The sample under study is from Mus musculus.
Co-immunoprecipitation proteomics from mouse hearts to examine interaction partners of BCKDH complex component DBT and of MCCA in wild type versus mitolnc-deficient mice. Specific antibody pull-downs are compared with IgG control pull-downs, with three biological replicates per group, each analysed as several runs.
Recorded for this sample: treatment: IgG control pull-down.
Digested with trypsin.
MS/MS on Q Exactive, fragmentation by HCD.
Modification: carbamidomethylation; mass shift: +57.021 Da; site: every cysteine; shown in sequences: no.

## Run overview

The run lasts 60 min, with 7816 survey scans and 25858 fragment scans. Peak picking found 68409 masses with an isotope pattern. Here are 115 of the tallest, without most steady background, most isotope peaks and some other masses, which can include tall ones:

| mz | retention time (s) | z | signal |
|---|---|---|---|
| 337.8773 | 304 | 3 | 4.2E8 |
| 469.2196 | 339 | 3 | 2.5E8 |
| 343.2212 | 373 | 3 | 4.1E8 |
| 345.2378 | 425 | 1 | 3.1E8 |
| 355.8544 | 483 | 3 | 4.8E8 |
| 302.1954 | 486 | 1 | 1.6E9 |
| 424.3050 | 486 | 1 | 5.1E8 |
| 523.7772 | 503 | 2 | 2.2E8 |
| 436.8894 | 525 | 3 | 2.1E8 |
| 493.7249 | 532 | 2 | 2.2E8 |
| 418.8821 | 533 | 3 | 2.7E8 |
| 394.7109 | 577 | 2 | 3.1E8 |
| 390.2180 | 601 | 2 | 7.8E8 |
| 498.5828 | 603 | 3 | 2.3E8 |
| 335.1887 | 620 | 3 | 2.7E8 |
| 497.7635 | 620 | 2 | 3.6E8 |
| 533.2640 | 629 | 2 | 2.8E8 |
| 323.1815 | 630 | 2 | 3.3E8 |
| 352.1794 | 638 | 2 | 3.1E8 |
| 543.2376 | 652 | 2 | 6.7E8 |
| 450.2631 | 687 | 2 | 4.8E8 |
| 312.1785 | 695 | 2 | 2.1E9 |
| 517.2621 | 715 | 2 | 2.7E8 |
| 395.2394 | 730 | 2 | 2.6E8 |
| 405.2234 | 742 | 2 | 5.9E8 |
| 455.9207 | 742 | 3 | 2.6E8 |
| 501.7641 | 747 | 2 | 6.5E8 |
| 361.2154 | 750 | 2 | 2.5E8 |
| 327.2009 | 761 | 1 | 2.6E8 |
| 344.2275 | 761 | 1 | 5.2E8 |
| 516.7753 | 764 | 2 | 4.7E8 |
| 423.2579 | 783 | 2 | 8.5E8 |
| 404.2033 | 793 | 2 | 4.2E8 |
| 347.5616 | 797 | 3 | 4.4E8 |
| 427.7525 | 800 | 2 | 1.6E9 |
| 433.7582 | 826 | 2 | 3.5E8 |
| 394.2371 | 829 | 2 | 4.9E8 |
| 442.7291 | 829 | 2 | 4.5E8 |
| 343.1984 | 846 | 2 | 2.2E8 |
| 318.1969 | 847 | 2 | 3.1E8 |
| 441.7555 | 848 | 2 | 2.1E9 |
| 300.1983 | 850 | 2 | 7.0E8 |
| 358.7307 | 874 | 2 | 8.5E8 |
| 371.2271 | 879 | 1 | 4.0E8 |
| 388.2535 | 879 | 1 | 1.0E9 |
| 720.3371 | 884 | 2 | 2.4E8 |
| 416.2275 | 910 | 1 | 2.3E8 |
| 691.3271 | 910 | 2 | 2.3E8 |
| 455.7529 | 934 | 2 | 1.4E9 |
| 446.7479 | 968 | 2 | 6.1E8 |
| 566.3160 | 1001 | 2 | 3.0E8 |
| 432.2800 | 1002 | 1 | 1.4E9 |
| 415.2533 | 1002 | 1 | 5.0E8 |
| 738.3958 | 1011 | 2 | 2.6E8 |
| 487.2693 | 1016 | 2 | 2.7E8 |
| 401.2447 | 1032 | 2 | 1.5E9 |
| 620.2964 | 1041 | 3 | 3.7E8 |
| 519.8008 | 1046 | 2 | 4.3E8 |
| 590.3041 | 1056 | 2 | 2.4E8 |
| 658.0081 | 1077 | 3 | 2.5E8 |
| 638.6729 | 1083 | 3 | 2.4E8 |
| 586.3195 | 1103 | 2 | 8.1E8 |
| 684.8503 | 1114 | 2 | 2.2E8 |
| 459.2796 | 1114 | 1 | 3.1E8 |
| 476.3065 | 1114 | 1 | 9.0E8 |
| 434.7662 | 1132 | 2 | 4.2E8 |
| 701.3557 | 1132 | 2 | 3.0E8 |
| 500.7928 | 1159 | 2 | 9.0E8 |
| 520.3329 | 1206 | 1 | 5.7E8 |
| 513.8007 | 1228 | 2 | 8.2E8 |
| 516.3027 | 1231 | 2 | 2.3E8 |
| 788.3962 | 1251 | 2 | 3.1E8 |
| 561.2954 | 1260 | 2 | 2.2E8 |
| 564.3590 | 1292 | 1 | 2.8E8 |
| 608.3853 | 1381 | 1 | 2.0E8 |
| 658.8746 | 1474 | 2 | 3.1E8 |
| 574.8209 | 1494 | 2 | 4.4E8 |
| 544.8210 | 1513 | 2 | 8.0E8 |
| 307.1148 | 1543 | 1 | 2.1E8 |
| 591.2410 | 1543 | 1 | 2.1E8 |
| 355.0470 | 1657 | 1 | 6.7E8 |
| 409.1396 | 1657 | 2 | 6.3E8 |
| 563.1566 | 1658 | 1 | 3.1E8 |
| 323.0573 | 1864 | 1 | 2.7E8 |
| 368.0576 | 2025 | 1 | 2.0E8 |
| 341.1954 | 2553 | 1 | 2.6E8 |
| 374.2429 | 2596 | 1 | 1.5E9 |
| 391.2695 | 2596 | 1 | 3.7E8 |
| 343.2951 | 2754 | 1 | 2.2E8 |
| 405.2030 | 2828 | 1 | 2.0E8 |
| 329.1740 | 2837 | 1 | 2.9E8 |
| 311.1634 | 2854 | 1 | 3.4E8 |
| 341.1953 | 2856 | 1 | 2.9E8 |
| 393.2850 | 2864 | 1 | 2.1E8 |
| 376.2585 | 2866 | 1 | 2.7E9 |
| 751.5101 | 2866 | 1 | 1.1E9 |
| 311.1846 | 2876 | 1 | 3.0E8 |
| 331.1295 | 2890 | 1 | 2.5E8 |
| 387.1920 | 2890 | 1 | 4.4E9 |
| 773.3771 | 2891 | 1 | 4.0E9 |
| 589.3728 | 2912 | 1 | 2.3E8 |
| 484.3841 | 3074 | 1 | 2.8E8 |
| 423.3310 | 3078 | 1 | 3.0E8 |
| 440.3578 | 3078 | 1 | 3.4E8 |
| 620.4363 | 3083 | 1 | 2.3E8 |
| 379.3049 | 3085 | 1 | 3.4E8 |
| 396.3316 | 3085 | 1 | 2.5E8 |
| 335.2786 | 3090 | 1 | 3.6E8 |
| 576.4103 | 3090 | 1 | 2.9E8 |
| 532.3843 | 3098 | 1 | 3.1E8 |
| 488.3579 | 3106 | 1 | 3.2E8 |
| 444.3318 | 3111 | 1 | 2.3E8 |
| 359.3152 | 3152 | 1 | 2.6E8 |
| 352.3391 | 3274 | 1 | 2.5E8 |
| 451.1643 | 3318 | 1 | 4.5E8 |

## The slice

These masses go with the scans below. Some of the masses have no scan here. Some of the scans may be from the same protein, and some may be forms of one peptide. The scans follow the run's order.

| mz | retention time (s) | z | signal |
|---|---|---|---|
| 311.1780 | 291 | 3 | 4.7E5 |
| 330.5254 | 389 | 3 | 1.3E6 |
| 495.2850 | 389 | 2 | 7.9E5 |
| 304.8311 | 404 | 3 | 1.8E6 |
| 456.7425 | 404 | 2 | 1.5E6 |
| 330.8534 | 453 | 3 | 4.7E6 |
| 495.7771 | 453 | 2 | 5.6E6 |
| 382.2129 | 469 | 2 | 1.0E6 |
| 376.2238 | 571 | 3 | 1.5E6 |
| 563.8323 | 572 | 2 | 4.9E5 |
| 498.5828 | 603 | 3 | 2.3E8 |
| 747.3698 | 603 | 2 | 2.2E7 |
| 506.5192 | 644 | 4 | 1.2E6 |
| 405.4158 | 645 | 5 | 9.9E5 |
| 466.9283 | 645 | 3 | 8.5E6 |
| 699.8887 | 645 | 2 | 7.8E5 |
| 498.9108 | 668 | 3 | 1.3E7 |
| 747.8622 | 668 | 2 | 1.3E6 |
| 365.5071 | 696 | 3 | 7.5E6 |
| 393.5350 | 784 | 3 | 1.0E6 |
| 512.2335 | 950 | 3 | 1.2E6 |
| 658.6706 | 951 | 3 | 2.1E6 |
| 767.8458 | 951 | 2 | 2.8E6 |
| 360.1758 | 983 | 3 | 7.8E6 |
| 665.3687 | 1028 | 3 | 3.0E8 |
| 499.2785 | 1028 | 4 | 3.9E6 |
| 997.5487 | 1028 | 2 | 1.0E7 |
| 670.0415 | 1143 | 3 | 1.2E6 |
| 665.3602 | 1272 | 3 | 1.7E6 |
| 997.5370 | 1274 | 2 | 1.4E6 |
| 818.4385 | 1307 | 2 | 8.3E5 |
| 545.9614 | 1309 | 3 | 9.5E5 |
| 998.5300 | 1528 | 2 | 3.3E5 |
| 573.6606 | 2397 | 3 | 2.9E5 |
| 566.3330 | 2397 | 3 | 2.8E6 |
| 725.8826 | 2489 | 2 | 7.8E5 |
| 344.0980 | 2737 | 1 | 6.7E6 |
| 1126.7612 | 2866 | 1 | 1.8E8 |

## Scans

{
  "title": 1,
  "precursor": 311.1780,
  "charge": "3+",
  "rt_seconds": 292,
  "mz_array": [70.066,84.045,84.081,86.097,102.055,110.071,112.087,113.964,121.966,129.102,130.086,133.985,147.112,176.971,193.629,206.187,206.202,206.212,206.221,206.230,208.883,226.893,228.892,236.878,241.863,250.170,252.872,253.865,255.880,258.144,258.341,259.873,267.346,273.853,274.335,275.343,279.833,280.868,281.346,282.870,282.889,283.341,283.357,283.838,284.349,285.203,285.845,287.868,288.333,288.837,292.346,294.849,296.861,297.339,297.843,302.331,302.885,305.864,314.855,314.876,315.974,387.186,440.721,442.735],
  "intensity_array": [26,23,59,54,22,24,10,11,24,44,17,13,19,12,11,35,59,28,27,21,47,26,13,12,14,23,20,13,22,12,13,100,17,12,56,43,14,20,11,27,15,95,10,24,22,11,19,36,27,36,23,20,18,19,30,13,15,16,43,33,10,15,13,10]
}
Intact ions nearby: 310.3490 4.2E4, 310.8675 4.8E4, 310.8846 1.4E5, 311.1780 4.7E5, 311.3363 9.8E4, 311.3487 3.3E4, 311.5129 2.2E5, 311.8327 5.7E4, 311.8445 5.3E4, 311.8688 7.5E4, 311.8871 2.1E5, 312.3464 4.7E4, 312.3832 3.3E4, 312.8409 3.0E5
Peptide: no reliable match

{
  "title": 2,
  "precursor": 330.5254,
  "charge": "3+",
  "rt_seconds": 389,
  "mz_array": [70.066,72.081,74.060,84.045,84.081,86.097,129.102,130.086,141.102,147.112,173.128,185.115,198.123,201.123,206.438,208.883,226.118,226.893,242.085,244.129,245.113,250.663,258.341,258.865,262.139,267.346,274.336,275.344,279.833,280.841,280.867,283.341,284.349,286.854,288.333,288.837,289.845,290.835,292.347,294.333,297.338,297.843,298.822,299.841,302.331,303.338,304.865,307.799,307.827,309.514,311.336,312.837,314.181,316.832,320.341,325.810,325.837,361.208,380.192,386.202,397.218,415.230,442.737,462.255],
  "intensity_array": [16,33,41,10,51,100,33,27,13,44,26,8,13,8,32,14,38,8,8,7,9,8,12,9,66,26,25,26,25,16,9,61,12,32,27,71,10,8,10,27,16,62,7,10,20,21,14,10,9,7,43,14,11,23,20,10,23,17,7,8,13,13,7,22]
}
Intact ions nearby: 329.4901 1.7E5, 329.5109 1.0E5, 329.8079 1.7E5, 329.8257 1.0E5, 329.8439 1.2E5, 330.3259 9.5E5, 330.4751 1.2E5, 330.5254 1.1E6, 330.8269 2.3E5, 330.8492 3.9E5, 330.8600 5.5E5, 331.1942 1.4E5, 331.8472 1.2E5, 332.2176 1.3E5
Peptide: NKATLTVDK
Estimated probability: 0.99
From: a variant or close relative of Igh protein (Igh, Q2KHS9)
Assignments:
m/z 147.112: y1
m/z 74.060: y1²⁺
m/z 262.139: y2
m/z 361.208: y3
m/z 462.255: y4
m/z 314.181: b3
m/z 415.230: b4
m/z 129.102: y1-H2O
m/z 130.086: y1-NH3
m/z 244.129: y2-H2O
m/z 245.113: y2-NH3
m/z 226.118: b2-NH3
m/z 397.218: b4-H2O
m/z 72.081: imm. V
m/z 84.081: imm. K-NH3
m/z 86.097: imm. L/I

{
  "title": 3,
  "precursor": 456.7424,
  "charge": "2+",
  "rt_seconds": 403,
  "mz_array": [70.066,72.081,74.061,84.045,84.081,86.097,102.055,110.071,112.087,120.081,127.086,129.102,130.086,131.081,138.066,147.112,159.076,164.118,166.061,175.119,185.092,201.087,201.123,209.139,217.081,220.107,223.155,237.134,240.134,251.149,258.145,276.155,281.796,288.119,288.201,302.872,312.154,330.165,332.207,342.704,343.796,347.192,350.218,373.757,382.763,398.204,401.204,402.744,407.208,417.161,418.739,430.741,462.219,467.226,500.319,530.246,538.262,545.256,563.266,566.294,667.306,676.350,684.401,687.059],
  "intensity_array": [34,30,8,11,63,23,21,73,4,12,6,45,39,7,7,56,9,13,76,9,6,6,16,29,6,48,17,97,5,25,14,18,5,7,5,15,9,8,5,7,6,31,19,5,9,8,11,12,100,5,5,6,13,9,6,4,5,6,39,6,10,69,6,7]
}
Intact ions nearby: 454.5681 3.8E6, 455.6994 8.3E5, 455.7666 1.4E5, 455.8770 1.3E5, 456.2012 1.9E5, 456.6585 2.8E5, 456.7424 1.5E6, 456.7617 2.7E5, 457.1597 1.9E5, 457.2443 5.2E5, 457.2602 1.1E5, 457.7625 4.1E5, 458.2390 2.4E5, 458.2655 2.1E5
Peptide: VHLTDAEK
Estimated probability: 0.99
From: Hemoglobin subunit beta-1 (Hbb-b1, P02088) (or a close relative)
Assignments:
m/z 147.112: y1
m/z 276.155: y2
m/z 347.192: y3
m/z 462.219: y4
m/z 563.266: y5
m/z 676.350: y6
m/z 407.208: y7²⁺
m/z 237.134: b2
m/z 350.218: b3
m/z 566.294: b5
m/z 129.102: y1-H2O
m/z 130.086: y1-NH3
m/z 258.145: y2-H2O
m/z 330.165: y3-NH3
m/z 545.256: y5-H2O
m/z 398.204: y7-H2O²⁺
m/z 332.207: b3-H2O
m/z 209.139: a2
m/z 201.087: AE internal
m/z 217.081: TD internal
m/z 223.155: HL-CO internal
m/z 251.149: HL internal
m/z 288.119: TDA internal
m/z 401.204: LTDA internal
m/z 417.161: TDAE internal
m/z 467.226: HLTD internal
m/z 72.081: imm. V
m/z 74.061: imm. T
m/z 84.045: imm. E-H2O
m/z 84.081: imm. K-NH3
m/z 86.097: imm. L/I
m/z 102.055: imm. E
m/z 110.071: imm. H

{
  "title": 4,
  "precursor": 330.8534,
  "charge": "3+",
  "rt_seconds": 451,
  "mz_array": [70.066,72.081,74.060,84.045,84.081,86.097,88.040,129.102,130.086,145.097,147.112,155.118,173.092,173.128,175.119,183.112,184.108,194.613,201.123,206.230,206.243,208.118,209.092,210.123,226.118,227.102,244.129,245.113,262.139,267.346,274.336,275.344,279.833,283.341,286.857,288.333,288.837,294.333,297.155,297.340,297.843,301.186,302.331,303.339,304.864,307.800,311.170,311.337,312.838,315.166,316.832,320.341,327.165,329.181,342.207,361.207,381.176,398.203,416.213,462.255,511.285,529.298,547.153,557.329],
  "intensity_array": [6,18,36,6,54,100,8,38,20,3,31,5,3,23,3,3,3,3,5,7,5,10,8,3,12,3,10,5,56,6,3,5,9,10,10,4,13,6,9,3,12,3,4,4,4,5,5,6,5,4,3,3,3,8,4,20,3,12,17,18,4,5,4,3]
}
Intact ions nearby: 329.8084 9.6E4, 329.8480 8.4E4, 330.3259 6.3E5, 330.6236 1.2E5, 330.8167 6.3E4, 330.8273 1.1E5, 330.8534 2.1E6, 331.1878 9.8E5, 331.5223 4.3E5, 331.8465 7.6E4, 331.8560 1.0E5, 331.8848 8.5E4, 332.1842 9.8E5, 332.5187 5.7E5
Peptide: DKATLTVDK
Estimated probability: 0.90
From: Igh protein (Igh, Q2KHS9)
Assignments:
m/z 147.112: y1
m/z 74.060: y1²⁺
m/z 262.139: y2
m/z 361.207: y3
m/z 462.255: y4
m/z 244.129: b2
m/z 315.166: b3
m/z 416.213: b4
m/z 529.298: b5
m/z 129.102: y1-H2O
m/z 130.086: y1-NH3
m/z 245.113: y2-NH3
m/z 557.329: y5-H2O
m/z 226.118: b2-H2O
m/z 227.102: b2-NH3
m/z 297.155: b3-H2O
m/z 398.203: b4-H2O
m/z 511.285: b5-H2O
m/z 88.040: a1
m/z 145.097: AT-CO internal
m/z 173.092: AT internal
m/z 173.128: TV-CO internal
m/z 183.112: TV-H2O internal
m/z 201.123: TV internal
m/z 301.186: KAT internal
m/z 72.081: imm. V
m/z 84.081: imm. K-NH3
m/z 86.097: imm. L/I

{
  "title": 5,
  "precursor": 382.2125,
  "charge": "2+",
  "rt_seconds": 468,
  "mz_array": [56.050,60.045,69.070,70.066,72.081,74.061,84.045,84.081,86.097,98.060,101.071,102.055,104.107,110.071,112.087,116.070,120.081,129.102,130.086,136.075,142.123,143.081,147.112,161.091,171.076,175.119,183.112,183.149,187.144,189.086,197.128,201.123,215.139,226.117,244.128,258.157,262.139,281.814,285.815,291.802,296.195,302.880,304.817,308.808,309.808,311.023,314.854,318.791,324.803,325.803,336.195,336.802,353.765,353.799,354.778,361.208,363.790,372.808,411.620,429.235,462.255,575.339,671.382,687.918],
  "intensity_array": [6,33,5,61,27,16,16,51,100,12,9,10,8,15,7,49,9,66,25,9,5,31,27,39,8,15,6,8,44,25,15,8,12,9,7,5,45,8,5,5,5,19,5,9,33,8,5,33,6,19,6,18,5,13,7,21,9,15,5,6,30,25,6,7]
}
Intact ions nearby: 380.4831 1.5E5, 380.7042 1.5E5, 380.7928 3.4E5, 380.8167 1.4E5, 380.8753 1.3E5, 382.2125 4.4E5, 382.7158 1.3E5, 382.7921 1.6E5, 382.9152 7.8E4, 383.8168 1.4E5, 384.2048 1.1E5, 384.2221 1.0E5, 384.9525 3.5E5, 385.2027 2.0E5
Peptide: STLTVDK
Estimated probability: 0.98
From: Immunoglobulin heavy variable 1-69 (Ighv1-69, A0A0G2JFS5)
Assignments:
m/z 147.112: y1
m/z 262.139: y2
m/z 361.208: y3
m/z 462.255: y4
m/z 575.339: y5
m/z 189.086: b2
m/z 129.102: y1-H2O
m/z 130.086: y1-NH3
m/z 244.128: y2-H2O
m/z 171.076: b2-H2O
m/z 60.045: a1
m/z 161.091: a2
m/z 429.235: LTVD internal
m/z 72.081: imm. V
m/z 74.061: imm. T
m/z 84.081: imm. K-NH3
m/z 86.097: imm. L/I

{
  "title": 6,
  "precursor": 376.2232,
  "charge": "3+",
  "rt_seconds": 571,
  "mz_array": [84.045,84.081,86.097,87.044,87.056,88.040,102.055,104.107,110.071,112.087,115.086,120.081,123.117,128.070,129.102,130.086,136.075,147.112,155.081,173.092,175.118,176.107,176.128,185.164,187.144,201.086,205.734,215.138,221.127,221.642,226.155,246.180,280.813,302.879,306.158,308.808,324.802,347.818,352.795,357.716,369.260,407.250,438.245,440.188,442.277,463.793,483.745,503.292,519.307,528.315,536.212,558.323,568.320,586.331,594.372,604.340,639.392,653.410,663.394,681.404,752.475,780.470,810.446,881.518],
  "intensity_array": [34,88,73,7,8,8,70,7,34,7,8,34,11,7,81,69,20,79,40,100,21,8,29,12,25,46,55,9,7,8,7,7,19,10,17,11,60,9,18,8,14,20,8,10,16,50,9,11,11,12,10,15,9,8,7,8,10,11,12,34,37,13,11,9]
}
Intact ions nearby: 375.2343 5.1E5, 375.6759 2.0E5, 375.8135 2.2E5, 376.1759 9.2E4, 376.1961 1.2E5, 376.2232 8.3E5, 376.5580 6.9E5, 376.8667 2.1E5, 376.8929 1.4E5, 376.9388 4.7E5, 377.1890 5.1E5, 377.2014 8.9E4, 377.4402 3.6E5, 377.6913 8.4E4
Peptide: AELVRPGASVK
Estimated probability: 0.99
From: Igh protein (Igh, Q505N9)
Assignments:
m/z 147.112: y1
m/z 246.180: y2
m/z 558.323: y6
m/z 357.716: y7²⁺
m/z 407.250: y8²⁺
m/z 463.793: y9²⁺
m/z 528.315: y10²⁺
m/z 201.086: b2
m/z 129.102: y1-H2O
m/z 130.086: y1-NH3
m/z 519.307: y10-H2O²⁺
m/z 173.092: a2
m/z 369.260: LVR internal
m/z 84.045: imm. E-H2O
m/z 84.081: imm. K-NH3
m/z 86.097: imm. L/I
m/z 102.055: imm. E
m/z 112.087: imm. R-NH3

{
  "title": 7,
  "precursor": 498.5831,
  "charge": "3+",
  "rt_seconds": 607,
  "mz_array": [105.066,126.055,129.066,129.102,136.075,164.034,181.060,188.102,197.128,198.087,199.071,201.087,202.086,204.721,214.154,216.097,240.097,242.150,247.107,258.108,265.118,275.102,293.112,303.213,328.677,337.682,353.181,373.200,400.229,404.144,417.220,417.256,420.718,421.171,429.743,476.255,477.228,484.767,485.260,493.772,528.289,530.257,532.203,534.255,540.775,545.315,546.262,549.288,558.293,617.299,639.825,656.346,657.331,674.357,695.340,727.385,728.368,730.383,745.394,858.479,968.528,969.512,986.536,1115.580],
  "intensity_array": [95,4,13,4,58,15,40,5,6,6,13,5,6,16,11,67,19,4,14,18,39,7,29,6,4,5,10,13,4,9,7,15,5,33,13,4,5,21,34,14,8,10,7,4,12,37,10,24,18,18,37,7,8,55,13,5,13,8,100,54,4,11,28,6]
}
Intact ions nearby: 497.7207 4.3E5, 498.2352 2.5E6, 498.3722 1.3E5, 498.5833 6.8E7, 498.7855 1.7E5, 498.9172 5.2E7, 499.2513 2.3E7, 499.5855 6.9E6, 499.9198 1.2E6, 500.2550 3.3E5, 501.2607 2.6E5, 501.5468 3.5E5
Peptide: SQYEQLAEQNRK
Estimated probability: 0.99
From: Keratin, type I cytoskeletal 10 (KRT10, P13645, Homo sapiens) (or a close relative), a common contaminant
Assignments:
m/z 303.213: y2
m/z 417.256: y3
m/z 545.315: y4
m/z 674.357: y5
m/z 337.682: y5²⁺
m/z 745.394: y6
m/z 373.200: y6²⁺
m/z 858.479: y7
m/z 429.743: y7²⁺
m/z 986.536: y8
m/z 493.772: y8²⁺
m/z 1115.580: y9
m/z 558.293: y9²⁺
m/z 639.825: y10²⁺
m/z 216.097: b2
m/z 129.102: y1-H2O
m/z 400.229: y3-NH3
m/z 528.289: y4-NH3
m/z 656.346: y5-H2O
m/z 657.331: y5-NH3
m/z 328.677: y5-H2O²⁺
m/z 727.385: y6-H2O
m/z 728.368: y6-NH3
m/z 968.528: y8-H2O
m/z 969.512: y8-NH3
m/z 484.767: y8-H2O²⁺
m/z 485.260: y8-NH3²⁺
m/z 549.288: y9-H2O²⁺
m/z 695.340: y11-NH3²⁺
m/z 198.087: b2-H2O
m/z 199.071: b2-NH3
m/z 188.102: a2
m/z 201.087: AE internal
m/z 214.154: QL-CO internal
m/z 240.097: EQ-H2O internal
m/z 242.150: QL internal
m/z 258.108: EQ internal
m/z 265.118: YE-CO internal
m/z 275.102: YE-H2O internal
m/z 293.112: YE internal
m/z 421.171: QYE internal
m/z 534.255: YEQL internal
m/z 136.075: imm. Y

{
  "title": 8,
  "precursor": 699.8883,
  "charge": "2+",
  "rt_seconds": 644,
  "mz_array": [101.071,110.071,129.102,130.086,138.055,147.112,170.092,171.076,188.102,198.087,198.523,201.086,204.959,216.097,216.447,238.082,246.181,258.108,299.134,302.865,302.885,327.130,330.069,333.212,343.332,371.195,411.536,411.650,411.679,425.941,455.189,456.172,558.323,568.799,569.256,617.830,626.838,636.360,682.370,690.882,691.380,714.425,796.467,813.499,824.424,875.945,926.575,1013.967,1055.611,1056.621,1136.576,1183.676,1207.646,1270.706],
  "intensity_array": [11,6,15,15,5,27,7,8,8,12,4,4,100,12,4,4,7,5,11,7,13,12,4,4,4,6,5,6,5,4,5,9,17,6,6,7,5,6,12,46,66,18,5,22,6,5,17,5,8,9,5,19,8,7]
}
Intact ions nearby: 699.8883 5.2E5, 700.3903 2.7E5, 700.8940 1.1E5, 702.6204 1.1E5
Relative to scan 6, this peptide measures about 272.11 Da heavier. The peaks in common include that scan's y1, y2 and y6.
Peptide: QSGAELVRPGASVK
Estimated probability: 0.99
From: Igh protein (Igh, Q505N9)
Assignments:
m/z 147.112: y1
m/z 246.181: y2
m/z 333.212: y3
m/z 558.323: y6
m/z 714.425: y7
m/z 813.499: y8
m/z 926.575: y9
m/z 1055.611: y10
m/z 1183.676: y12
m/z 1270.706: y13
m/z 216.097: b2
m/z 626.838: b13²⁺
m/z 129.102: y1-H2O
m/z 130.086: y1-NH3
m/z 796.467: y8-NH3
m/z 198.087: b2-H2O
m/z 327.130: b4-NH3
m/z 455.189: b5-H2O
m/z 456.172: b5-NH3
m/z 569.256: b6-NH3
m/z 824.424: b8-NH3
m/z 1136.576: b12-NH3
m/z 617.830: b13-H2O²⁺
m/z 101.071: a1
m/z 188.102: a2
m/z 690.882: p-H2O²⁺
m/z 691.380: p-NH3²⁺
m/z 201.086: AE internal
m/z 258.108: GAE internal
m/z 1056.621: y10 13C

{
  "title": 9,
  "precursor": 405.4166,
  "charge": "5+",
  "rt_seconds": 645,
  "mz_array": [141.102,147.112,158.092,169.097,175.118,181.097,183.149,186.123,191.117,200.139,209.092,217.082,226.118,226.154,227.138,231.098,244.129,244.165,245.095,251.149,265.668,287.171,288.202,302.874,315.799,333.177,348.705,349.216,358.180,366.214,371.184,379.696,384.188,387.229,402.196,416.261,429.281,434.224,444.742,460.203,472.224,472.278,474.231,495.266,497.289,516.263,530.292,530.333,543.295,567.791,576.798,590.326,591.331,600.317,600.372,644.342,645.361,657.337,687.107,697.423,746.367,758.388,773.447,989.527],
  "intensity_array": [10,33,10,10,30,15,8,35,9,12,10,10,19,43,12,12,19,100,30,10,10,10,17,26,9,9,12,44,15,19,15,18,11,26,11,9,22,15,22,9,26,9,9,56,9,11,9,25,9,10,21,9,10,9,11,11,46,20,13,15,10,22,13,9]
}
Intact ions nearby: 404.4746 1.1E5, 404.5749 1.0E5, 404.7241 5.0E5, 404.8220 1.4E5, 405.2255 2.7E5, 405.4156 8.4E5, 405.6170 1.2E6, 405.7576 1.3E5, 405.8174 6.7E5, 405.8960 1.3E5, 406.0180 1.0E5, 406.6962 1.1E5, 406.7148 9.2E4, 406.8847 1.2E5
Peptide: TGKPM(+15.99)INLYTDKDTGKPK
Estimated probability: 0.99
From: a variant or close relative of RNA-binding protein FUS (Fus, P56959)
Assignments:
m/z 147.112: y1
m/z 244.165: y2
m/z 429.281: y4
m/z 530.333: y5
m/z 265.668: y5²⁺
m/z 645.361: y6
m/z 773.447: y7
m/z 387.229: y7²⁺
m/z 444.742: y8²⁺
m/z 989.527: y9
m/z 495.266: y9²⁺
m/z 576.798: y10²⁺
m/z 287.171: b3
m/z 644.342: b6
m/z 758.388: b7
m/z 379.696: b7²⁺
m/z 226.154: y2-H2O
m/z 227.138: y2-NH3
m/z 567.791: y10-H2O²⁺
m/z 366.214: b4-H2O
m/z 371.184: b7-NH3²⁺
m/z 186.123: GK internal
m/z 217.082: TD internal
m/z 244.129: DK internal
m/z 245.095: PM(+15.99) internal
m/z 358.180: PM(+15.99)I internal
m/z 402.196: KDTG internal
m/z 460.203: TDKD internal
m/z 472.224: PM(+15.99)IN internal

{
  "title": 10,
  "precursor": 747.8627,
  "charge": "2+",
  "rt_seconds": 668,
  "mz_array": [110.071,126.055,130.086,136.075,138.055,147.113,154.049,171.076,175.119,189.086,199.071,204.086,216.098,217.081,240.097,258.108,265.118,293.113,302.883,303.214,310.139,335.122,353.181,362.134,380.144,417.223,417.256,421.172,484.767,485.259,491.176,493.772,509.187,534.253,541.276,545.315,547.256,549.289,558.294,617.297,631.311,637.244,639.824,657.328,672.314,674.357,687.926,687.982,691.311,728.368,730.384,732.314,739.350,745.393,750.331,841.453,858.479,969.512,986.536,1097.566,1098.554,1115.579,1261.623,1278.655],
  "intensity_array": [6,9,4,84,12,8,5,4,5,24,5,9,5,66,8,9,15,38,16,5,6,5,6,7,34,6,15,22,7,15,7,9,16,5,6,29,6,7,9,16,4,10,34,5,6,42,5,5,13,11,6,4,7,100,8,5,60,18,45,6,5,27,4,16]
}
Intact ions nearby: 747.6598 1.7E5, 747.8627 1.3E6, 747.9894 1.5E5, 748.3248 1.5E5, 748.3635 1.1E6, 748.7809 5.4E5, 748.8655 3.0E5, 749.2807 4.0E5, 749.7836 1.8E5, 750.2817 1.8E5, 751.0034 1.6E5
Against scan 7, this peptide measures about 0.98 Da heavier. Recurring here: that scan's y5, y6, y7, y8, y8²⁺, y9, y9²⁺ and y10²⁺. Shifted by that mass: scan 7's b2 to 217.081.
Peptide: SQ(+0.98)YEQLAEQNRK
Estimated probability: 0.98
From: Keratin, type I cytoskeletal 10 (KRT10, P13645, Homo sapiens) (or a close relative), a common contaminant
Assignments:
m/z 147.113: y1
m/z 303.214: y2
m/z 417.256: y3
m/z 545.315: y4
m/z 674.357: y5
m/z 745.393: y6
m/z 858.479: y7
m/z 986.536: y8
m/z 493.772: y8²⁺
m/z 1115.579: y9
m/z 558.294: y9²⁺
m/z 639.824: y10²⁺
m/z 217.081: b2
m/z 380.144: b3
m/z 509.187: b4
m/z 637.244: b5
m/z 750.331: b6
m/z 130.086: y1-NH3
m/z 657.328: y5-NH3
m/z 728.368: y6-NH3
m/z 841.453: y7-NH3
m/z 969.512: y8-NH3
m/z 484.767: y8-H2O²⁺
m/z 485.259: y8-NH3²⁺
m/z 1097.566: y9-H2O
m/z 1098.554: y9-NH3
m/z 549.289: y9-H2O²⁺
m/z 1261.623: y10-NH3
m/z 631.311: y10-NH3²⁺
m/z 199.071: b2-H2O
m/z 362.134: b3-H2O
m/z 491.176: b4-H2O
m/z 732.314: b6-H2O
m/z 189.086: a2
m/z 739.350: p-NH3²⁺
m/z 240.097: EQ-H2O internal
m/z 258.108: EQ internal
m/z 265.118: Q(+0.98)Y-CO internal
m/z 293.113: Q(+0.98)Y internal
m/z 421.172: YEQ internal
m/z 534.253: YEQL internal
m/z 136.075: imm. Y

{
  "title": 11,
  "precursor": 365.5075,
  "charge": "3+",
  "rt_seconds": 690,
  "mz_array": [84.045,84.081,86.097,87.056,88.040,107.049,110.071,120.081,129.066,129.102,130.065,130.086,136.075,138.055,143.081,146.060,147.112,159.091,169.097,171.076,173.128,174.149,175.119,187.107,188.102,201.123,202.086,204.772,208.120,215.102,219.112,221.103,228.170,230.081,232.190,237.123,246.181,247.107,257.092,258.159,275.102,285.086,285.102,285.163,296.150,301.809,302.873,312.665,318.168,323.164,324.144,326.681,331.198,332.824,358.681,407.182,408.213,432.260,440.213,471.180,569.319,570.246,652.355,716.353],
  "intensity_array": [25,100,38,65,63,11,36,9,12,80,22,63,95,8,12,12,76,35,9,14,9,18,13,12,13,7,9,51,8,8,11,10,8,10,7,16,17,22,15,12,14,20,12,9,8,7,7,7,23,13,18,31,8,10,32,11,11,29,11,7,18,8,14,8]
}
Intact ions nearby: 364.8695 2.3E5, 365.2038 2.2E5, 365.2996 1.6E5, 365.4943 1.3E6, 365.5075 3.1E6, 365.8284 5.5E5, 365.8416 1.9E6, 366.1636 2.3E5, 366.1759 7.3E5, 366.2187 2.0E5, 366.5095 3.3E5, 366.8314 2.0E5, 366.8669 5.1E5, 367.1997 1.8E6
Peptide: NTYM(+15.99)HWVK
Estimated probability: 0.99
From: a variant or close relative of Igh protein (Igh, Q505N9)
Assignments:
m/z 147.112: y1
m/z 246.181: y2
m/z 432.260: y3
m/z 569.319: y4
m/z 285.163: y4²⁺
m/z 716.353: y5
m/z 358.681: y5²⁺
m/z 440.213: y6²⁺
m/z 129.102: y1-H2O
m/z 130.086: y1-NH3
m/z 228.170: y2-H2O
m/z 208.120: y3-NH3²⁺
m/z 652.355: y5-CH4SO
m/z 326.681: y5-CH4SO²⁺
m/z 408.213: y6-CH4SO²⁺
m/z 87.056: a1
m/z 188.102: a2
m/z 471.180: M(+15.99)HW internal
m/z 570.246: M(+15.99)HWV internal
m/z 84.081: imm. K-NH3
m/z 110.071: imm. H
m/z 136.075: imm. Y
m/z 159.091: imm. W

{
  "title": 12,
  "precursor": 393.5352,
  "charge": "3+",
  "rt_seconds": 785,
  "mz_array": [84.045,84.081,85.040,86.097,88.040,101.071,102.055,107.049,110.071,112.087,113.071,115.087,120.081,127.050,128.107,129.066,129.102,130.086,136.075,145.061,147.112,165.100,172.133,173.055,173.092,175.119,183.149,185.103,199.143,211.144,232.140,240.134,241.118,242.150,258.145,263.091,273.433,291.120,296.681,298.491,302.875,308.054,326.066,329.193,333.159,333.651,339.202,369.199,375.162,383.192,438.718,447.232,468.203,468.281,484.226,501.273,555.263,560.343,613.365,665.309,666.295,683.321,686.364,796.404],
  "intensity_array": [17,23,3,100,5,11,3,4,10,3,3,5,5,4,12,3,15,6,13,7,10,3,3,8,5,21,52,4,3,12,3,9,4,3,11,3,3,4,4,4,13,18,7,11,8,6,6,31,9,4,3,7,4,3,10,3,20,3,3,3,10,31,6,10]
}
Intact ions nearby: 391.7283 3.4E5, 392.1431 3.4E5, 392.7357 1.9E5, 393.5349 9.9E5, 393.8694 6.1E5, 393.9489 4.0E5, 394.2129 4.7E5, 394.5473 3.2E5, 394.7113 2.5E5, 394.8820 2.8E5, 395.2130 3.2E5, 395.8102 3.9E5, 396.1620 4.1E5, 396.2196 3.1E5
Peptide: N(+0.98)GLPIQADGHR
Estimated probability: 0.98
From: Papilin (Papln, Q9EPX2)
Assignments:
m/z 175.119: y1
m/z 369.199: y3
m/z 185.103: y3²⁺
m/z 484.226: y4
m/z 555.263: y5
m/z 683.321: y6
m/z 796.404: y7
m/z 447.232: y8²⁺
m/z 298.491: y8³⁺
m/z 173.055: b2
m/z 383.192: b4
m/z 665.309: y6-H2O
m/z 666.295: y6-NH3
m/z 333.159: y6-H2O²⁺
m/z 333.651: y6-NH3²⁺
m/z 438.718: y8-NH3²⁺
m/z 88.040: a1
m/z 145.061: a2
m/z 258.145: a3
m/z 183.149: LP-CO internal
m/z 211.144: LP internal
m/z 242.150: IQ internal
m/z 339.202: PIQ internal
m/z 84.045: imm. Q-NH3
m/z 86.097: imm. L/I
m/z 101.071: imm. Q
m/z 110.071: imm. H
m/z 112.087: imm. R-NH3

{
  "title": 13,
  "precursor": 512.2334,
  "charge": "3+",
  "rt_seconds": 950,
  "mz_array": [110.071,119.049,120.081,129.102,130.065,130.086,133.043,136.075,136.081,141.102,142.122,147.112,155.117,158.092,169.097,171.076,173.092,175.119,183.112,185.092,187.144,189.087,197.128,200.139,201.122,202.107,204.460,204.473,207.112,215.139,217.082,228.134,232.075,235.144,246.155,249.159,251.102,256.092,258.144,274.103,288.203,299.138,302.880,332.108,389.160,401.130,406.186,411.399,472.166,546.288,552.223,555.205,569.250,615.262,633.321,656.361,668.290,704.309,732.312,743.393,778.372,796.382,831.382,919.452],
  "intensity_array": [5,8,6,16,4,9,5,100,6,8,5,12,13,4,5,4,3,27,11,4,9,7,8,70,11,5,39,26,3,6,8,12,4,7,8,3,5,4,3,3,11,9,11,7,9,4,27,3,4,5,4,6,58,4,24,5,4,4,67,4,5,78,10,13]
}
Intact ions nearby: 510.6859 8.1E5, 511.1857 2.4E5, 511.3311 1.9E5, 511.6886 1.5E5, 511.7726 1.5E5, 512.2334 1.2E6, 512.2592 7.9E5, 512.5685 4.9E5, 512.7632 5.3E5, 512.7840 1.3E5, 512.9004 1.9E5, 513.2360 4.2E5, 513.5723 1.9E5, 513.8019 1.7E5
Peptide: LTSEDSAVYYCAR
Estimated probability: 0.99
From: Igh protein (Igh, Q6PJA7) (or a close relative)
Assignments:
m/z 175.119: y1
m/z 246.155: y2
m/z 406.186: y3
m/z 569.250: y4
m/z 732.312: y5
m/z 831.382: y6
m/z 215.139: b2
m/z 704.309: b7
m/z 158.092: y1-NH3
m/z 389.160: y3-NH3
m/z 552.223: y4-NH3
m/z 197.128: b2-H2O
m/z 615.262: b6-H2O
m/z 187.144: a2
m/z 256.092: DSA-H2O internal
m/z 258.144: SAV internal
m/z 274.103: DSA internal
m/z 332.108: SED internal
m/z 133.043: imm. C(cam)
m/z 136.075: imm. Y

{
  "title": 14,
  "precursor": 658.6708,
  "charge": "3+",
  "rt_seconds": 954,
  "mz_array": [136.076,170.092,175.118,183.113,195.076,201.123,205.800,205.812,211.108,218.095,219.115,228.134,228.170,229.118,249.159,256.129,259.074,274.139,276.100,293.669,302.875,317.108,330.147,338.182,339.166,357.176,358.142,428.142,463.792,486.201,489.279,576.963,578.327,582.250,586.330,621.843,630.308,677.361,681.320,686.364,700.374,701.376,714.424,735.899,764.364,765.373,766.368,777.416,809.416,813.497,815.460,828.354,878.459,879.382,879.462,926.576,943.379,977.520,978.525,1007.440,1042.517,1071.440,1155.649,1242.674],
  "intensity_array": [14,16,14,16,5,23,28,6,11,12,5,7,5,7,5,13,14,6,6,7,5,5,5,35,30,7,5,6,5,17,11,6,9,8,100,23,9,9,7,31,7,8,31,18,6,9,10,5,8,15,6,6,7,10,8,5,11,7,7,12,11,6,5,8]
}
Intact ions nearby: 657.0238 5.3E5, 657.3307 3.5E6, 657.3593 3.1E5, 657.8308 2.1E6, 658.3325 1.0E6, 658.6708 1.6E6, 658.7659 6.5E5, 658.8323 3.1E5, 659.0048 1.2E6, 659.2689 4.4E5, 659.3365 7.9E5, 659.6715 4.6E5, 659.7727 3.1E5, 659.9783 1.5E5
Peptide: AATASPGAGRM(+15.99)DGKPRTSPK picked at isotope +2
Estimated probability: 0.45
Runners-up: AATASP(+15.99)GAGRMDGKPRTSPK picked at isotope +2, probability 0.15; another sequence or form, probability 0.40
Localization is not certain.
From: Mitochondrial 2-oxoglutarate/malate carrier protein (Slc25a11, Q9CR62), if the peptide is right
Assignments for the leading candidate:
m/z 813.497: y7
m/z 576.963: y17³⁺

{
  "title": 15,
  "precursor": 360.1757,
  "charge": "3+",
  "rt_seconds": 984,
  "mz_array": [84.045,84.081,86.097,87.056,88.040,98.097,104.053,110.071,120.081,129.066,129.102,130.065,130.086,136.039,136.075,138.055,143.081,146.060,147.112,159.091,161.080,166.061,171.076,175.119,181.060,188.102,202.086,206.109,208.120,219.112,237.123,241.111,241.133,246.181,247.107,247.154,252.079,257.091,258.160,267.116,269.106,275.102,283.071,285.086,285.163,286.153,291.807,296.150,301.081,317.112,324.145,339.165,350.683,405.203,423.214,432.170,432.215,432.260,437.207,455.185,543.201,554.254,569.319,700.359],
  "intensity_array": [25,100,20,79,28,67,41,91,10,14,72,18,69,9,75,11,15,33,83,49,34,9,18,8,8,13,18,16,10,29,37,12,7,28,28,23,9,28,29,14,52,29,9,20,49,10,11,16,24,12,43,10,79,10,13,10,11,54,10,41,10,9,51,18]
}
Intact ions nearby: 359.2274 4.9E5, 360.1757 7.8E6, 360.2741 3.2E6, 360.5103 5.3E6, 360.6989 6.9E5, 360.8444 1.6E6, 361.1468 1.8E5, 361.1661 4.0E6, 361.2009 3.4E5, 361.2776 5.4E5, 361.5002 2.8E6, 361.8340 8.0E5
Compared with scan 11, this peptide measures about 16.00 Da lighter. Recurring here: scan 11's y1, y2, y3, y4 and y4²⁺. Moved by the same mass, divided by the ion's charge: scan 11's y5 to 700.359, y5²⁺ to 350.683, y6²⁺ to 432.215.
Peptide: NTYMHWVK
Estimated probability: 0.99
From: a variant or close relative of Igh protein (Igh, Q505N9)
Assignments:
m/z 147.112: y1
m/z 246.181: y2
m/z 432.260: y3
m/z 569.319: y4
m/z 285.163: y4²⁺
m/z 700.359: y5
m/z 350.683: y5²⁺
m/z 432.215: y6²⁺
m/z 129.102: y1-H2O
m/z 130.086: y1-NH3
m/z 208.120: y3-NH3²⁺
m/z 87.056: a1
m/z 188.102: a2
m/z 241.111: MH-CO internal
m/z 258.160: WV-CO internal
m/z 269.106: MH internal
m/z 286.153: WV internal
m/z 296.150: HW-CO internal
m/z 324.145: HW internal
m/z 423.214: HWV internal
m/z 432.170: YMH internal
m/z 455.185: MHW internal
m/z 554.254: MHWV internal
m/z 84.081: imm. K-NH3
m/z 104.053: imm. M
m/z 110.071: imm. H
m/z 136.075: imm. Y
m/z 159.091: imm. W

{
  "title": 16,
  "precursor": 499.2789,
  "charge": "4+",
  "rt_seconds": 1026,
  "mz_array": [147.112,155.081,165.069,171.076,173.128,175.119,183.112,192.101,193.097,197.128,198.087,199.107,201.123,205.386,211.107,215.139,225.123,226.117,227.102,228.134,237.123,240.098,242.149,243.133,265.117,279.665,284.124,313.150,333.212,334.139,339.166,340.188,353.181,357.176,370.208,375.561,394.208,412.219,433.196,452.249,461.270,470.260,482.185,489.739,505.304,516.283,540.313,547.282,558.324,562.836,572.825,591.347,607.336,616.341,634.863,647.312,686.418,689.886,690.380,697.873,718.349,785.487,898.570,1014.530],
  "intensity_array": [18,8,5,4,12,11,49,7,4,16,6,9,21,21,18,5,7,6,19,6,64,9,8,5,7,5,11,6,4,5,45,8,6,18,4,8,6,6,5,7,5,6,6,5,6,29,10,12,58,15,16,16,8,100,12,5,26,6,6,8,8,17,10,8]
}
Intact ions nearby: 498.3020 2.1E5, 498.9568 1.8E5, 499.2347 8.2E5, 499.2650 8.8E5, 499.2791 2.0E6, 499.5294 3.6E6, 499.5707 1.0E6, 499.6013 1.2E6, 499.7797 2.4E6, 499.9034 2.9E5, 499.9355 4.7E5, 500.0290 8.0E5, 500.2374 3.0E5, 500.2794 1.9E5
Peptide: EVQLQQSGPELVKPGASVK
Estimated probability: 0.99
From: Igh protein (Igh, Q2KHS9) (or a close relative)
Assignments:
m/z 147.112: y1
m/z 333.212: y3
m/z 461.270: y5
m/z 558.324: y6
m/z 279.665: y6²⁺
m/z 686.418: y7
m/z 785.487: y8
m/z 898.570: y9
m/z 562.836: y11²⁺
m/z 375.561: y11³⁺
m/z 591.347: y12²⁺
m/z 634.863: y13²⁺
m/z 357.176: b3
m/z 470.260: b4
m/z 540.313: y6-H2O
m/z 505.304: y10-H2O²⁺
m/z 689.886: y14-H2O²⁺
m/z 690.380: y14-NH3²⁺
m/z 211.107: b2-H2O
m/z 339.166: b3-H2O
m/z 452.249: b4-H2O
m/z 201.123: a2
m/z 226.117: PGA internal
m/z 284.124: GPE internal
m/z 313.150: PGAS internal
m/z 340.188: PEL internal
m/z 370.208: QLQ internal
m/z 412.219: PGASV internal

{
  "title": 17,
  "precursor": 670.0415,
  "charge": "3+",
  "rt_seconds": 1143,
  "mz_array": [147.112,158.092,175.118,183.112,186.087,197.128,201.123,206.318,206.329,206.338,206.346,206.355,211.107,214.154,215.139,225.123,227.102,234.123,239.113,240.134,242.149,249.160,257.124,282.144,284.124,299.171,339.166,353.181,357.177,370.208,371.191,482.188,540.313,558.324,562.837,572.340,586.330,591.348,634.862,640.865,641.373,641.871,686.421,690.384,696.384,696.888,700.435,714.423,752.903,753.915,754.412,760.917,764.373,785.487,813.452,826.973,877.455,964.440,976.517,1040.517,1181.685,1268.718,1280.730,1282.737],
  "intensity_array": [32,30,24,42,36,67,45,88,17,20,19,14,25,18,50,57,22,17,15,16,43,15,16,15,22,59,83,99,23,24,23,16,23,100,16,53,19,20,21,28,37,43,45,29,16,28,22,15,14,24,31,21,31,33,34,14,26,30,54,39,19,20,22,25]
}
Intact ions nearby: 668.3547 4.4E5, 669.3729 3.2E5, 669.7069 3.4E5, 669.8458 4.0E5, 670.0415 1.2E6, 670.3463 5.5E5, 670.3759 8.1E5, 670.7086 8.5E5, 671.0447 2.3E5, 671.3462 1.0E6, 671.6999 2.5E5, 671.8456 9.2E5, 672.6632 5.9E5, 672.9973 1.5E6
Peptide: Q(+0.98)VQLQQPGTELVKPGASVK
Estimated probability: 0.80
Runners-up: another sequence or form, probability 0.20
From: a variant or close relative of Igh protein (Igh, Q6PJA7), if the peptide is right
Assignments:
m/z 147.112: y1
m/z 558.324: y6
m/z 686.421: y7
m/z 785.487: y8
m/z 1282.737: y13
m/z 641.871: y13²⁺
m/z 357.177: b3
m/z 540.313: y6-H2O
m/z 696.888: y14-H2O²⁺
m/z 211.107: b2-H2O
m/z 339.166: b3-H2O
m/z 201.123: a2
m/z 370.208: QLQ internal

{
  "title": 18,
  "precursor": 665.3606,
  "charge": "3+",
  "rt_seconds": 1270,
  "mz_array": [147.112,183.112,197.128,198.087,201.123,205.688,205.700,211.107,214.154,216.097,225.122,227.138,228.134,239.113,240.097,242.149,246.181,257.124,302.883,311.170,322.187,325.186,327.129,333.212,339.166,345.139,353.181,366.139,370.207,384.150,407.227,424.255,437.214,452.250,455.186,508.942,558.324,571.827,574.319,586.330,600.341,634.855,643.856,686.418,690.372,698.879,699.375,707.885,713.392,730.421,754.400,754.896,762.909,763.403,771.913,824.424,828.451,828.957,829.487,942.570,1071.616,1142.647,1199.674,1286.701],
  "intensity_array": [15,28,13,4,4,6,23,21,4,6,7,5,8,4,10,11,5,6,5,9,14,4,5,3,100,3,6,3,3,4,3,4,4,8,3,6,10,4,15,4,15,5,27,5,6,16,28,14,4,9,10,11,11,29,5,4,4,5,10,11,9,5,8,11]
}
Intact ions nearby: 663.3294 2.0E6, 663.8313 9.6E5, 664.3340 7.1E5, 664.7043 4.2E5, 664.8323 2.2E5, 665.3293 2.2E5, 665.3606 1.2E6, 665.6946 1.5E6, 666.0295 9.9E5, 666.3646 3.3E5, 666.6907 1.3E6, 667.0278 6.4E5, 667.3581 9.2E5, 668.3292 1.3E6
Peptide: (-17.03)-QVQLQQSGAELVRPGSSVK
Estimated probability: 0.99
From: B2 18-5 monoclonal anti-human butyrylcholinesterase (BChE) heavy chain variable region (A0A0M3SU23)
Assignments:
m/z 147.112: y1
m/z 246.181: y2
m/z 333.212: y3
m/z 574.319: y6
m/z 730.421: y7
m/z 829.487: y8
m/z 942.570: y9
m/z 1071.616: y10
m/z 1142.647: y11
m/z 571.827: y11²⁺
m/z 1199.674: y12
m/z 600.341: y12²⁺
m/z 1286.701: y13
m/z 643.856: y13²⁺
m/z 707.885: y14²⁺
m/z 771.913: y15²⁺
m/z 828.451: y16²⁺
m/z 211.107: b2
m/z 339.166: b3
m/z 452.250: b4
m/z 713.392: y7-NH3
m/z 634.855: y13-H2O²⁺
m/z 698.879: y14-H2O²⁺
m/z 699.375: y14-NH3²⁺
m/z 762.909: y15-H2O²⁺
m/z 763.403: y15-NH3²⁺
m/z 183.112: a2
m/z 311.170: a3
m/z 424.255: a4
m/z 198.087: QS-H2O internal
m/z 214.154: QL-CO internal
m/z 216.097: QS internal
m/z 228.134: VQ internal
m/z 242.149: QL internal
m/z 257.124: QQ internal
m/z 345.139: SGAE internal
m/z 370.207: QLQ internal
m/z 828.957: y16²⁺ 13C

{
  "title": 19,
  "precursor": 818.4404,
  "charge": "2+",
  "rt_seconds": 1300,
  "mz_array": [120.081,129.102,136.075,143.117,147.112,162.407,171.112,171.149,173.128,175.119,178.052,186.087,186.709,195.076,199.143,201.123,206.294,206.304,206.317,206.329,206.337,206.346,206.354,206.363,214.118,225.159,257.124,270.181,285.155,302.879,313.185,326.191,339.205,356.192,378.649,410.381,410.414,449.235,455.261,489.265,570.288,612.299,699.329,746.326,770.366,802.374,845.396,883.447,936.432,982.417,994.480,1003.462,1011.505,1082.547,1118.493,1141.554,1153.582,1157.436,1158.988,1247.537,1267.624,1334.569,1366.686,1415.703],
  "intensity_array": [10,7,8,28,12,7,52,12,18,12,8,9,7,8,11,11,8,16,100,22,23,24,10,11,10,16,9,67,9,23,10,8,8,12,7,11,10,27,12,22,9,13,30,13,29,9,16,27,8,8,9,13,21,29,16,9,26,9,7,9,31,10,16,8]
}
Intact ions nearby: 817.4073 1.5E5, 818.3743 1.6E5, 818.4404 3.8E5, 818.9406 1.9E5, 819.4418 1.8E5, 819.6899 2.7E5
Peptide: AVVVNAAQLASYSQSK
Estimated probability: 0.99
From: Mitochondrial 2-oxoglutarate/malate carrier protein (Slc25a11, Q9CR62)
Assignments:
m/z 147.112: y1
m/z 449.235: y4
m/z 612.299: y5
m/z 699.329: y6
m/z 770.366: y7
m/z 883.447: y8
m/z 1011.505: y9
m/z 1082.547: y10
m/z 1153.582: y11
m/z 1267.624: y12
m/z 1366.686: y13
m/z 171.112: b2
m/z 270.181: b3
m/z 129.102: y1-H2O
m/z 994.480: y9-NH3
m/z 143.117: a2
m/z 257.124: NAA internal
m/z 285.155: VNA internal
m/z 313.185: VVN internal
m/z 356.192: VNAA internal
m/z 136.075: imm. Y
Probably co-isolated: SLTSEDSAVYFCTR (2+, m/z 818.36): y1 175.119, b2 201.123, y5 746.326, y6 845.396, y8 1003.462, y9 1118.493, y10 1247.537, y11 1334.569

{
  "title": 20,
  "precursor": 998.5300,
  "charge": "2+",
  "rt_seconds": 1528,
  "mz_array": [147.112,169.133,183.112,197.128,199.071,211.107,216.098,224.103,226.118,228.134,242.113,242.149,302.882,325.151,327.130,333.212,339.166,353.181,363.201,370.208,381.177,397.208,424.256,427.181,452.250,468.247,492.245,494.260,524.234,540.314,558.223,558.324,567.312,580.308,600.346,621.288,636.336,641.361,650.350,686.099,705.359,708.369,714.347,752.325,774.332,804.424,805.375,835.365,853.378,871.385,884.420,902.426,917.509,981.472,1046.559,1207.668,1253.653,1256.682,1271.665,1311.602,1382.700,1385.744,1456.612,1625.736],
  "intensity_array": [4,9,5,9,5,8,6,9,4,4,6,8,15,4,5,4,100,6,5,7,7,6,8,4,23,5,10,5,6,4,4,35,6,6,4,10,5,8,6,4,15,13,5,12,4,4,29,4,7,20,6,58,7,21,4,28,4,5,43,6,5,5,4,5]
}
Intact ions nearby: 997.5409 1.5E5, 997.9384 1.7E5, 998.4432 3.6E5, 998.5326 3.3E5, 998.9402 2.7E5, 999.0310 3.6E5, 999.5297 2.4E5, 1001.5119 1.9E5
Peptide: QVQLQQPGAELVM(+15.99)PGASVK
Estimated probability: 0.99
From: Immunoglobulin heavy variable 1-69 (Ighv1-69, A0A0G2JFS5)
Assignments:
m/z 147.112: y1
m/z 333.212: y3
m/z 558.324: y6
m/z 705.359: y7
m/z 804.424: y8
m/z 917.509: y9
m/z 1046.559: y10
m/z 1271.665: y13
m/z 636.336: y13²⁺
m/z 228.134: b2
m/z 540.314: y6-H2O
m/z 641.361: y7-CH4SO
m/z 1207.668: y13-CH4SO
m/z 1253.653: y13-H2O
m/z 1382.700: y14-NH3
m/z 211.107: b2-NH3
m/z 339.166: b3-NH3
m/z 452.250: b4-NH3
m/z 580.308: b5-NH3
m/z 708.369: b6-NH3
m/z 216.098: GAS internal
m/z 226.118: QP internal
m/z 242.149: QL internal
m/z 370.208: QLQ internal
m/z 468.247: PGAEL internal
m/z 567.312: PGAELV internal

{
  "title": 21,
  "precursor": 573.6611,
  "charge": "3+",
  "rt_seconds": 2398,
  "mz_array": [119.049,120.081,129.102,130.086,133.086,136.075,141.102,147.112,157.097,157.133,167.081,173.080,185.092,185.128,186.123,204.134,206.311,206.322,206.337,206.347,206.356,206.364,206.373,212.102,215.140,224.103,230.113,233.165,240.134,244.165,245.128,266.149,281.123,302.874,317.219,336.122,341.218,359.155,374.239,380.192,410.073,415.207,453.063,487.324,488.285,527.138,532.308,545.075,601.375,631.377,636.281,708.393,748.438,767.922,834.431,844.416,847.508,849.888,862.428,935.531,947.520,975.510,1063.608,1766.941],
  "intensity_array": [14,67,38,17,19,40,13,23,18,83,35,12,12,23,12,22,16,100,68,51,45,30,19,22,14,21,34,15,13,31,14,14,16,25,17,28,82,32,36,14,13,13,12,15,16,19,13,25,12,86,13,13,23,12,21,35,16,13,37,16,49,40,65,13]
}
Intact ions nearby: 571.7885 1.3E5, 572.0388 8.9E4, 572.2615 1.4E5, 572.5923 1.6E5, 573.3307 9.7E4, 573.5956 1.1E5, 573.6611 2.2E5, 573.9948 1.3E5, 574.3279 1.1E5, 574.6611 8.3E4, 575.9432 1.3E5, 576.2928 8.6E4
Peptide: no reliable match

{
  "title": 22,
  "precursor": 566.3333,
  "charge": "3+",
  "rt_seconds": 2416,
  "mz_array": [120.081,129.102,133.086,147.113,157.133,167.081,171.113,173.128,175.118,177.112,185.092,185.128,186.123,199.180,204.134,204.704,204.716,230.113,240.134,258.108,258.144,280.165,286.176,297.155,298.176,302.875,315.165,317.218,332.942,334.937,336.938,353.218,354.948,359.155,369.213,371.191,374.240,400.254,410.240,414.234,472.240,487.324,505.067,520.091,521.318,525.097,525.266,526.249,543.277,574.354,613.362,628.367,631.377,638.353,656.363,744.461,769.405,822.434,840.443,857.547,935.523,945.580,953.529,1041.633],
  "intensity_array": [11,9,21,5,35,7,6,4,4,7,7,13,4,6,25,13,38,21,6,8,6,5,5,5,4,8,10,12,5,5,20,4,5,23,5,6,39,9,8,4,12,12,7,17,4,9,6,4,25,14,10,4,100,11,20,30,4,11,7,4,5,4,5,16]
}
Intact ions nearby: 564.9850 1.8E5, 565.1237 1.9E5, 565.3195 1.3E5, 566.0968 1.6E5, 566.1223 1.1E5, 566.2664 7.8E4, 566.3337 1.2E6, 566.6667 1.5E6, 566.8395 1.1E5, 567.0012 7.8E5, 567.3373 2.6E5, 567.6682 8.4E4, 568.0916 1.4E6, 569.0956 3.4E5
Peptide: AITQELPSLLGSIGLGK
Estimated probability: 0.99
From: Sarcalumenin (Srl, Q7TQ48)
Assignments:
m/z 147.113: y1
m/z 204.134: y2
m/z 317.218: y3
m/z 374.240: y4
m/z 487.324: y5
m/z 574.354: y6
m/z 631.377: y7
m/z 744.461: y8
m/z 857.547: y9
m/z 1041.633: y11
m/z 521.318: y11²⁺
m/z 185.128: b2
m/z 286.176: b3
m/z 414.234: b4
m/z 543.277: b5
m/z 656.363: b6
m/z 840.443: b8
m/z 953.529: b9
m/z 129.102: y1-H2O
m/z 186.123: y2-H2O
m/z 613.362: y7-H2O
m/z 525.266: b5-H2O
m/z 526.249: b5-NH3
m/z 638.353: b6-H2O
m/z 822.434: b8-H2O
m/z 935.523: b9-H2O
m/z 157.133: a2
m/z 628.367: a6
m/z 167.081: PS-H2O internal
m/z 171.113: LG internal
m/z 185.092: PS internal
m/z 230.113: TQ internal
m/z 240.134: LGS-H2O internal
m/z 258.108: QE internal
m/z 258.144: LGS internal
m/z 280.165: LPS-H2O internal
m/z 298.176: LPS internal
m/z 315.165: GSIG internal
m/z 359.155: TQE internal
m/z 371.191: QEL internal
m/z 472.240: ITQE internal

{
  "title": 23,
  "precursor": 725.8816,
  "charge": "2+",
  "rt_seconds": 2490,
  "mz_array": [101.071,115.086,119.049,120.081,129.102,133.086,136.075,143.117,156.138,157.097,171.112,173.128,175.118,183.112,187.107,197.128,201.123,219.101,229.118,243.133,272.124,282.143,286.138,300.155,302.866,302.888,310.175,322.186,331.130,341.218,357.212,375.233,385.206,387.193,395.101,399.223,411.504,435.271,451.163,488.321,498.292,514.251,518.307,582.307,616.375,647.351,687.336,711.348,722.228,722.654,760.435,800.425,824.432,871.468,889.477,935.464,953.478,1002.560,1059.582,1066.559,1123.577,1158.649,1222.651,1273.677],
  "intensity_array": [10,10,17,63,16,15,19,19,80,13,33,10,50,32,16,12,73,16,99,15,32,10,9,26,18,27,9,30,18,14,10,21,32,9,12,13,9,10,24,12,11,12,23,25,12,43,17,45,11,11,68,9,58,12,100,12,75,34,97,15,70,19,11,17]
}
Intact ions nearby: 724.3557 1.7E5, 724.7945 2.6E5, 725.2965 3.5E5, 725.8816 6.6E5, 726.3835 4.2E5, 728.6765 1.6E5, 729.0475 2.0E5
Peptide: LDVGLELEM(+15.99)LFR
Estimated probability: 0.99
From: Sarcalumenin (Srl, Q7TQ48)
Assignments:
m/z 175.118: y1
m/z 322.186: y2
m/z 435.271: y3
m/z 582.307: y4
m/z 711.348: y5
m/z 824.432: y6
m/z 953.478: y7
m/z 1066.559: y8
m/z 1123.577: y9
m/z 1222.651: y10
m/z 229.118: b2
m/z 385.206: b4
m/z 498.292: b5
m/z 518.307: y4-CH4SO
m/z 647.351: y5-CH4SO
m/z 760.435: y6-CH4SO
m/z 889.477: y7-CH4SO
m/z 935.464: y7-H2O
m/z 1002.560: y8-CH4SO
m/z 1059.582: y9-CH4SO
m/z 1158.649: y10-CH4SO
m/z 1273.677: y11-CH4SO
m/z 310.175: b3-H2O
m/z 201.123: a2
m/z 357.212: a4
m/z 272.124: DVG internal
m/z 282.143: GLE-H2O internal
m/z 300.155: GLE internal
m/z 399.223: VGLE internal
m/z 120.081: imm. F

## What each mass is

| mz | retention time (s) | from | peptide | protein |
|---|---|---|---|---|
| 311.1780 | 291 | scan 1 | unlabelled | - |
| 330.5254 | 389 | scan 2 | NKATLTVDK | a variant or close relative of Igh |
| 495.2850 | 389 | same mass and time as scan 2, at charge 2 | NKATLTVDK | a variant or close relative of Igh |
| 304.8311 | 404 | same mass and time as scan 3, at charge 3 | VHLTDAEK | Hbb-b1 (or a close relative) |
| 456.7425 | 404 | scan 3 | VHLTDAEK | Hbb-b1 (or a close relative) |
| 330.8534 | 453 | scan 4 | DKATLTVDK | Igh |
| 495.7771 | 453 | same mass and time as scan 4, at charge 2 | DKATLTVDK | Igh |
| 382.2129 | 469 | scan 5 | STLTVDK | Ighv1-69 |
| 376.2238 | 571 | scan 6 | AELVRPGASVK | Igh |
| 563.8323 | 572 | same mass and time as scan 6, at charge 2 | AELVRPGASVK | Igh |
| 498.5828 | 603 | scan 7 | SQYEQLAEQNRK | KRT10 of Homo sapiens (or a close relative), a contaminant |
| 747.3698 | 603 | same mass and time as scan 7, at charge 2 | SQYEQLAEQNRK | KRT10 of Homo sapiens (or a close relative), a contaminant |
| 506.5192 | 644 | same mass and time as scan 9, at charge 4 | TGKPM(+15.99)INLYTDKDTGKPK | a variant or close relative of Fus |
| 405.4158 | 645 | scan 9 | TGKPM(+15.99)INLYTDKDTGKPK | a variant or close relative of Fus |
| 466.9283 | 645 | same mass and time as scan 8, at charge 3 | QSGAELVRPGASVK | Igh |
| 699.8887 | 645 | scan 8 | QSGAELVRPGASVK | Igh |
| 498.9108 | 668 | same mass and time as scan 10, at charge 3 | SQ(+0.98)YEQLAEQNRK | KRT10 of Homo sapiens (or a close relative), a contaminant |
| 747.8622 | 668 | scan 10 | SQ(+0.98)YEQLAEQNRK | KRT10 of Homo sapiens (or a close relative), a contaminant |
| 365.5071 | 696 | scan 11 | NTYM(+15.99)HWVK | a variant or close relative of Igh |
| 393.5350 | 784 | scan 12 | N(+0.98)GLPIQADGHR | Papln |
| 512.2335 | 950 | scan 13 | LTSEDSAVYYCAR | Igh (or a close relative) |
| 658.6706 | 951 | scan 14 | AATASPGAGRM(+15.99)DGKPRTSPK picked at isotope +2 (only a guess) | Slc25a11, if the peptide is right |
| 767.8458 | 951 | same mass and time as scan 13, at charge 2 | LTSEDSAVYYCAR | Igh (or a close relative) |
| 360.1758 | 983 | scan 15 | NTYMHWVK | a variant or close relative of Igh |
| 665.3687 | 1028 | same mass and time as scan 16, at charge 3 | EVQLQQSGPELVKPGASVK | Igh (or a close relative) |
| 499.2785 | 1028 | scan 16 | EVQLQQSGPELVKPGASVK | Igh (or a close relative) |
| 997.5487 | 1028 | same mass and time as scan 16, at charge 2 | EVQLQQSGPELVKPGASVK | Igh (or a close relative) |
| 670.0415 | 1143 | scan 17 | Q(+0.98)VQLQQPGTELVKPGASVK (uncertain) | a variant or close relative of Igh, if the peptide is right |
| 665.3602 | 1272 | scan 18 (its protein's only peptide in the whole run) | (-17.03)-QVQLQQSGAELVRPGSSVK | B2 18-5 monoclonal anti-human butyrylcholinesterase (BChE) heavy chain variable region (A0A0M3SU23) (rests on one peptide) |
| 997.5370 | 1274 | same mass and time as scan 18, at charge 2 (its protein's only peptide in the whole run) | (-17.03)-QVQLQQSGAELVRPGSSVK | B2 18-5 monoclonal anti-human butyrylcholinesterase (BChE) heavy chain variable region (A0A0M3SU23) (rests on one peptide) |
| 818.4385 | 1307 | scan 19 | AVVVNAAQLASYSQSK | Slc25a11 |
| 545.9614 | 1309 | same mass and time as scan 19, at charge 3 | AVVVNAAQLASYSQSK | Slc25a11 |
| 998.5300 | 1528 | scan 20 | QVQLQQPGAELVM(+15.99)PGASVK | Ighv1-69 |
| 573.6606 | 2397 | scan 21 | unlabelled | - |
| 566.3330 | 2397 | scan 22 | AITQELPSLLGSIGLGK | Srl |
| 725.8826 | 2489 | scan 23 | LDVGLELEM(+15.99)LFR | Srl |
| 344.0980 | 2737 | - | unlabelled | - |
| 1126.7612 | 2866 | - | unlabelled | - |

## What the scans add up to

- Scans 2, 4 and 16: 3 peptides of Igh protein (Igh, Q2KHS9) or of its close relatives.
- Scans 5 and 20: 2 peptides of Immunoglobulin heavy variable 1-69 (Ighv1-69, A0A0G2JFS5). These scans cover residues 20-38 and 87-93 of its 117 residues.
- Scans 6, 8, 11 and 15: 3 peptides of Igh protein (Igh, Q505N9) or of its close relatives.
- Scans 22 and 23: 2 peptides of Sarcalumenin (Srl, Q7TQ48). These scans cover residues 229-240 and 433-449 of its 472 residues.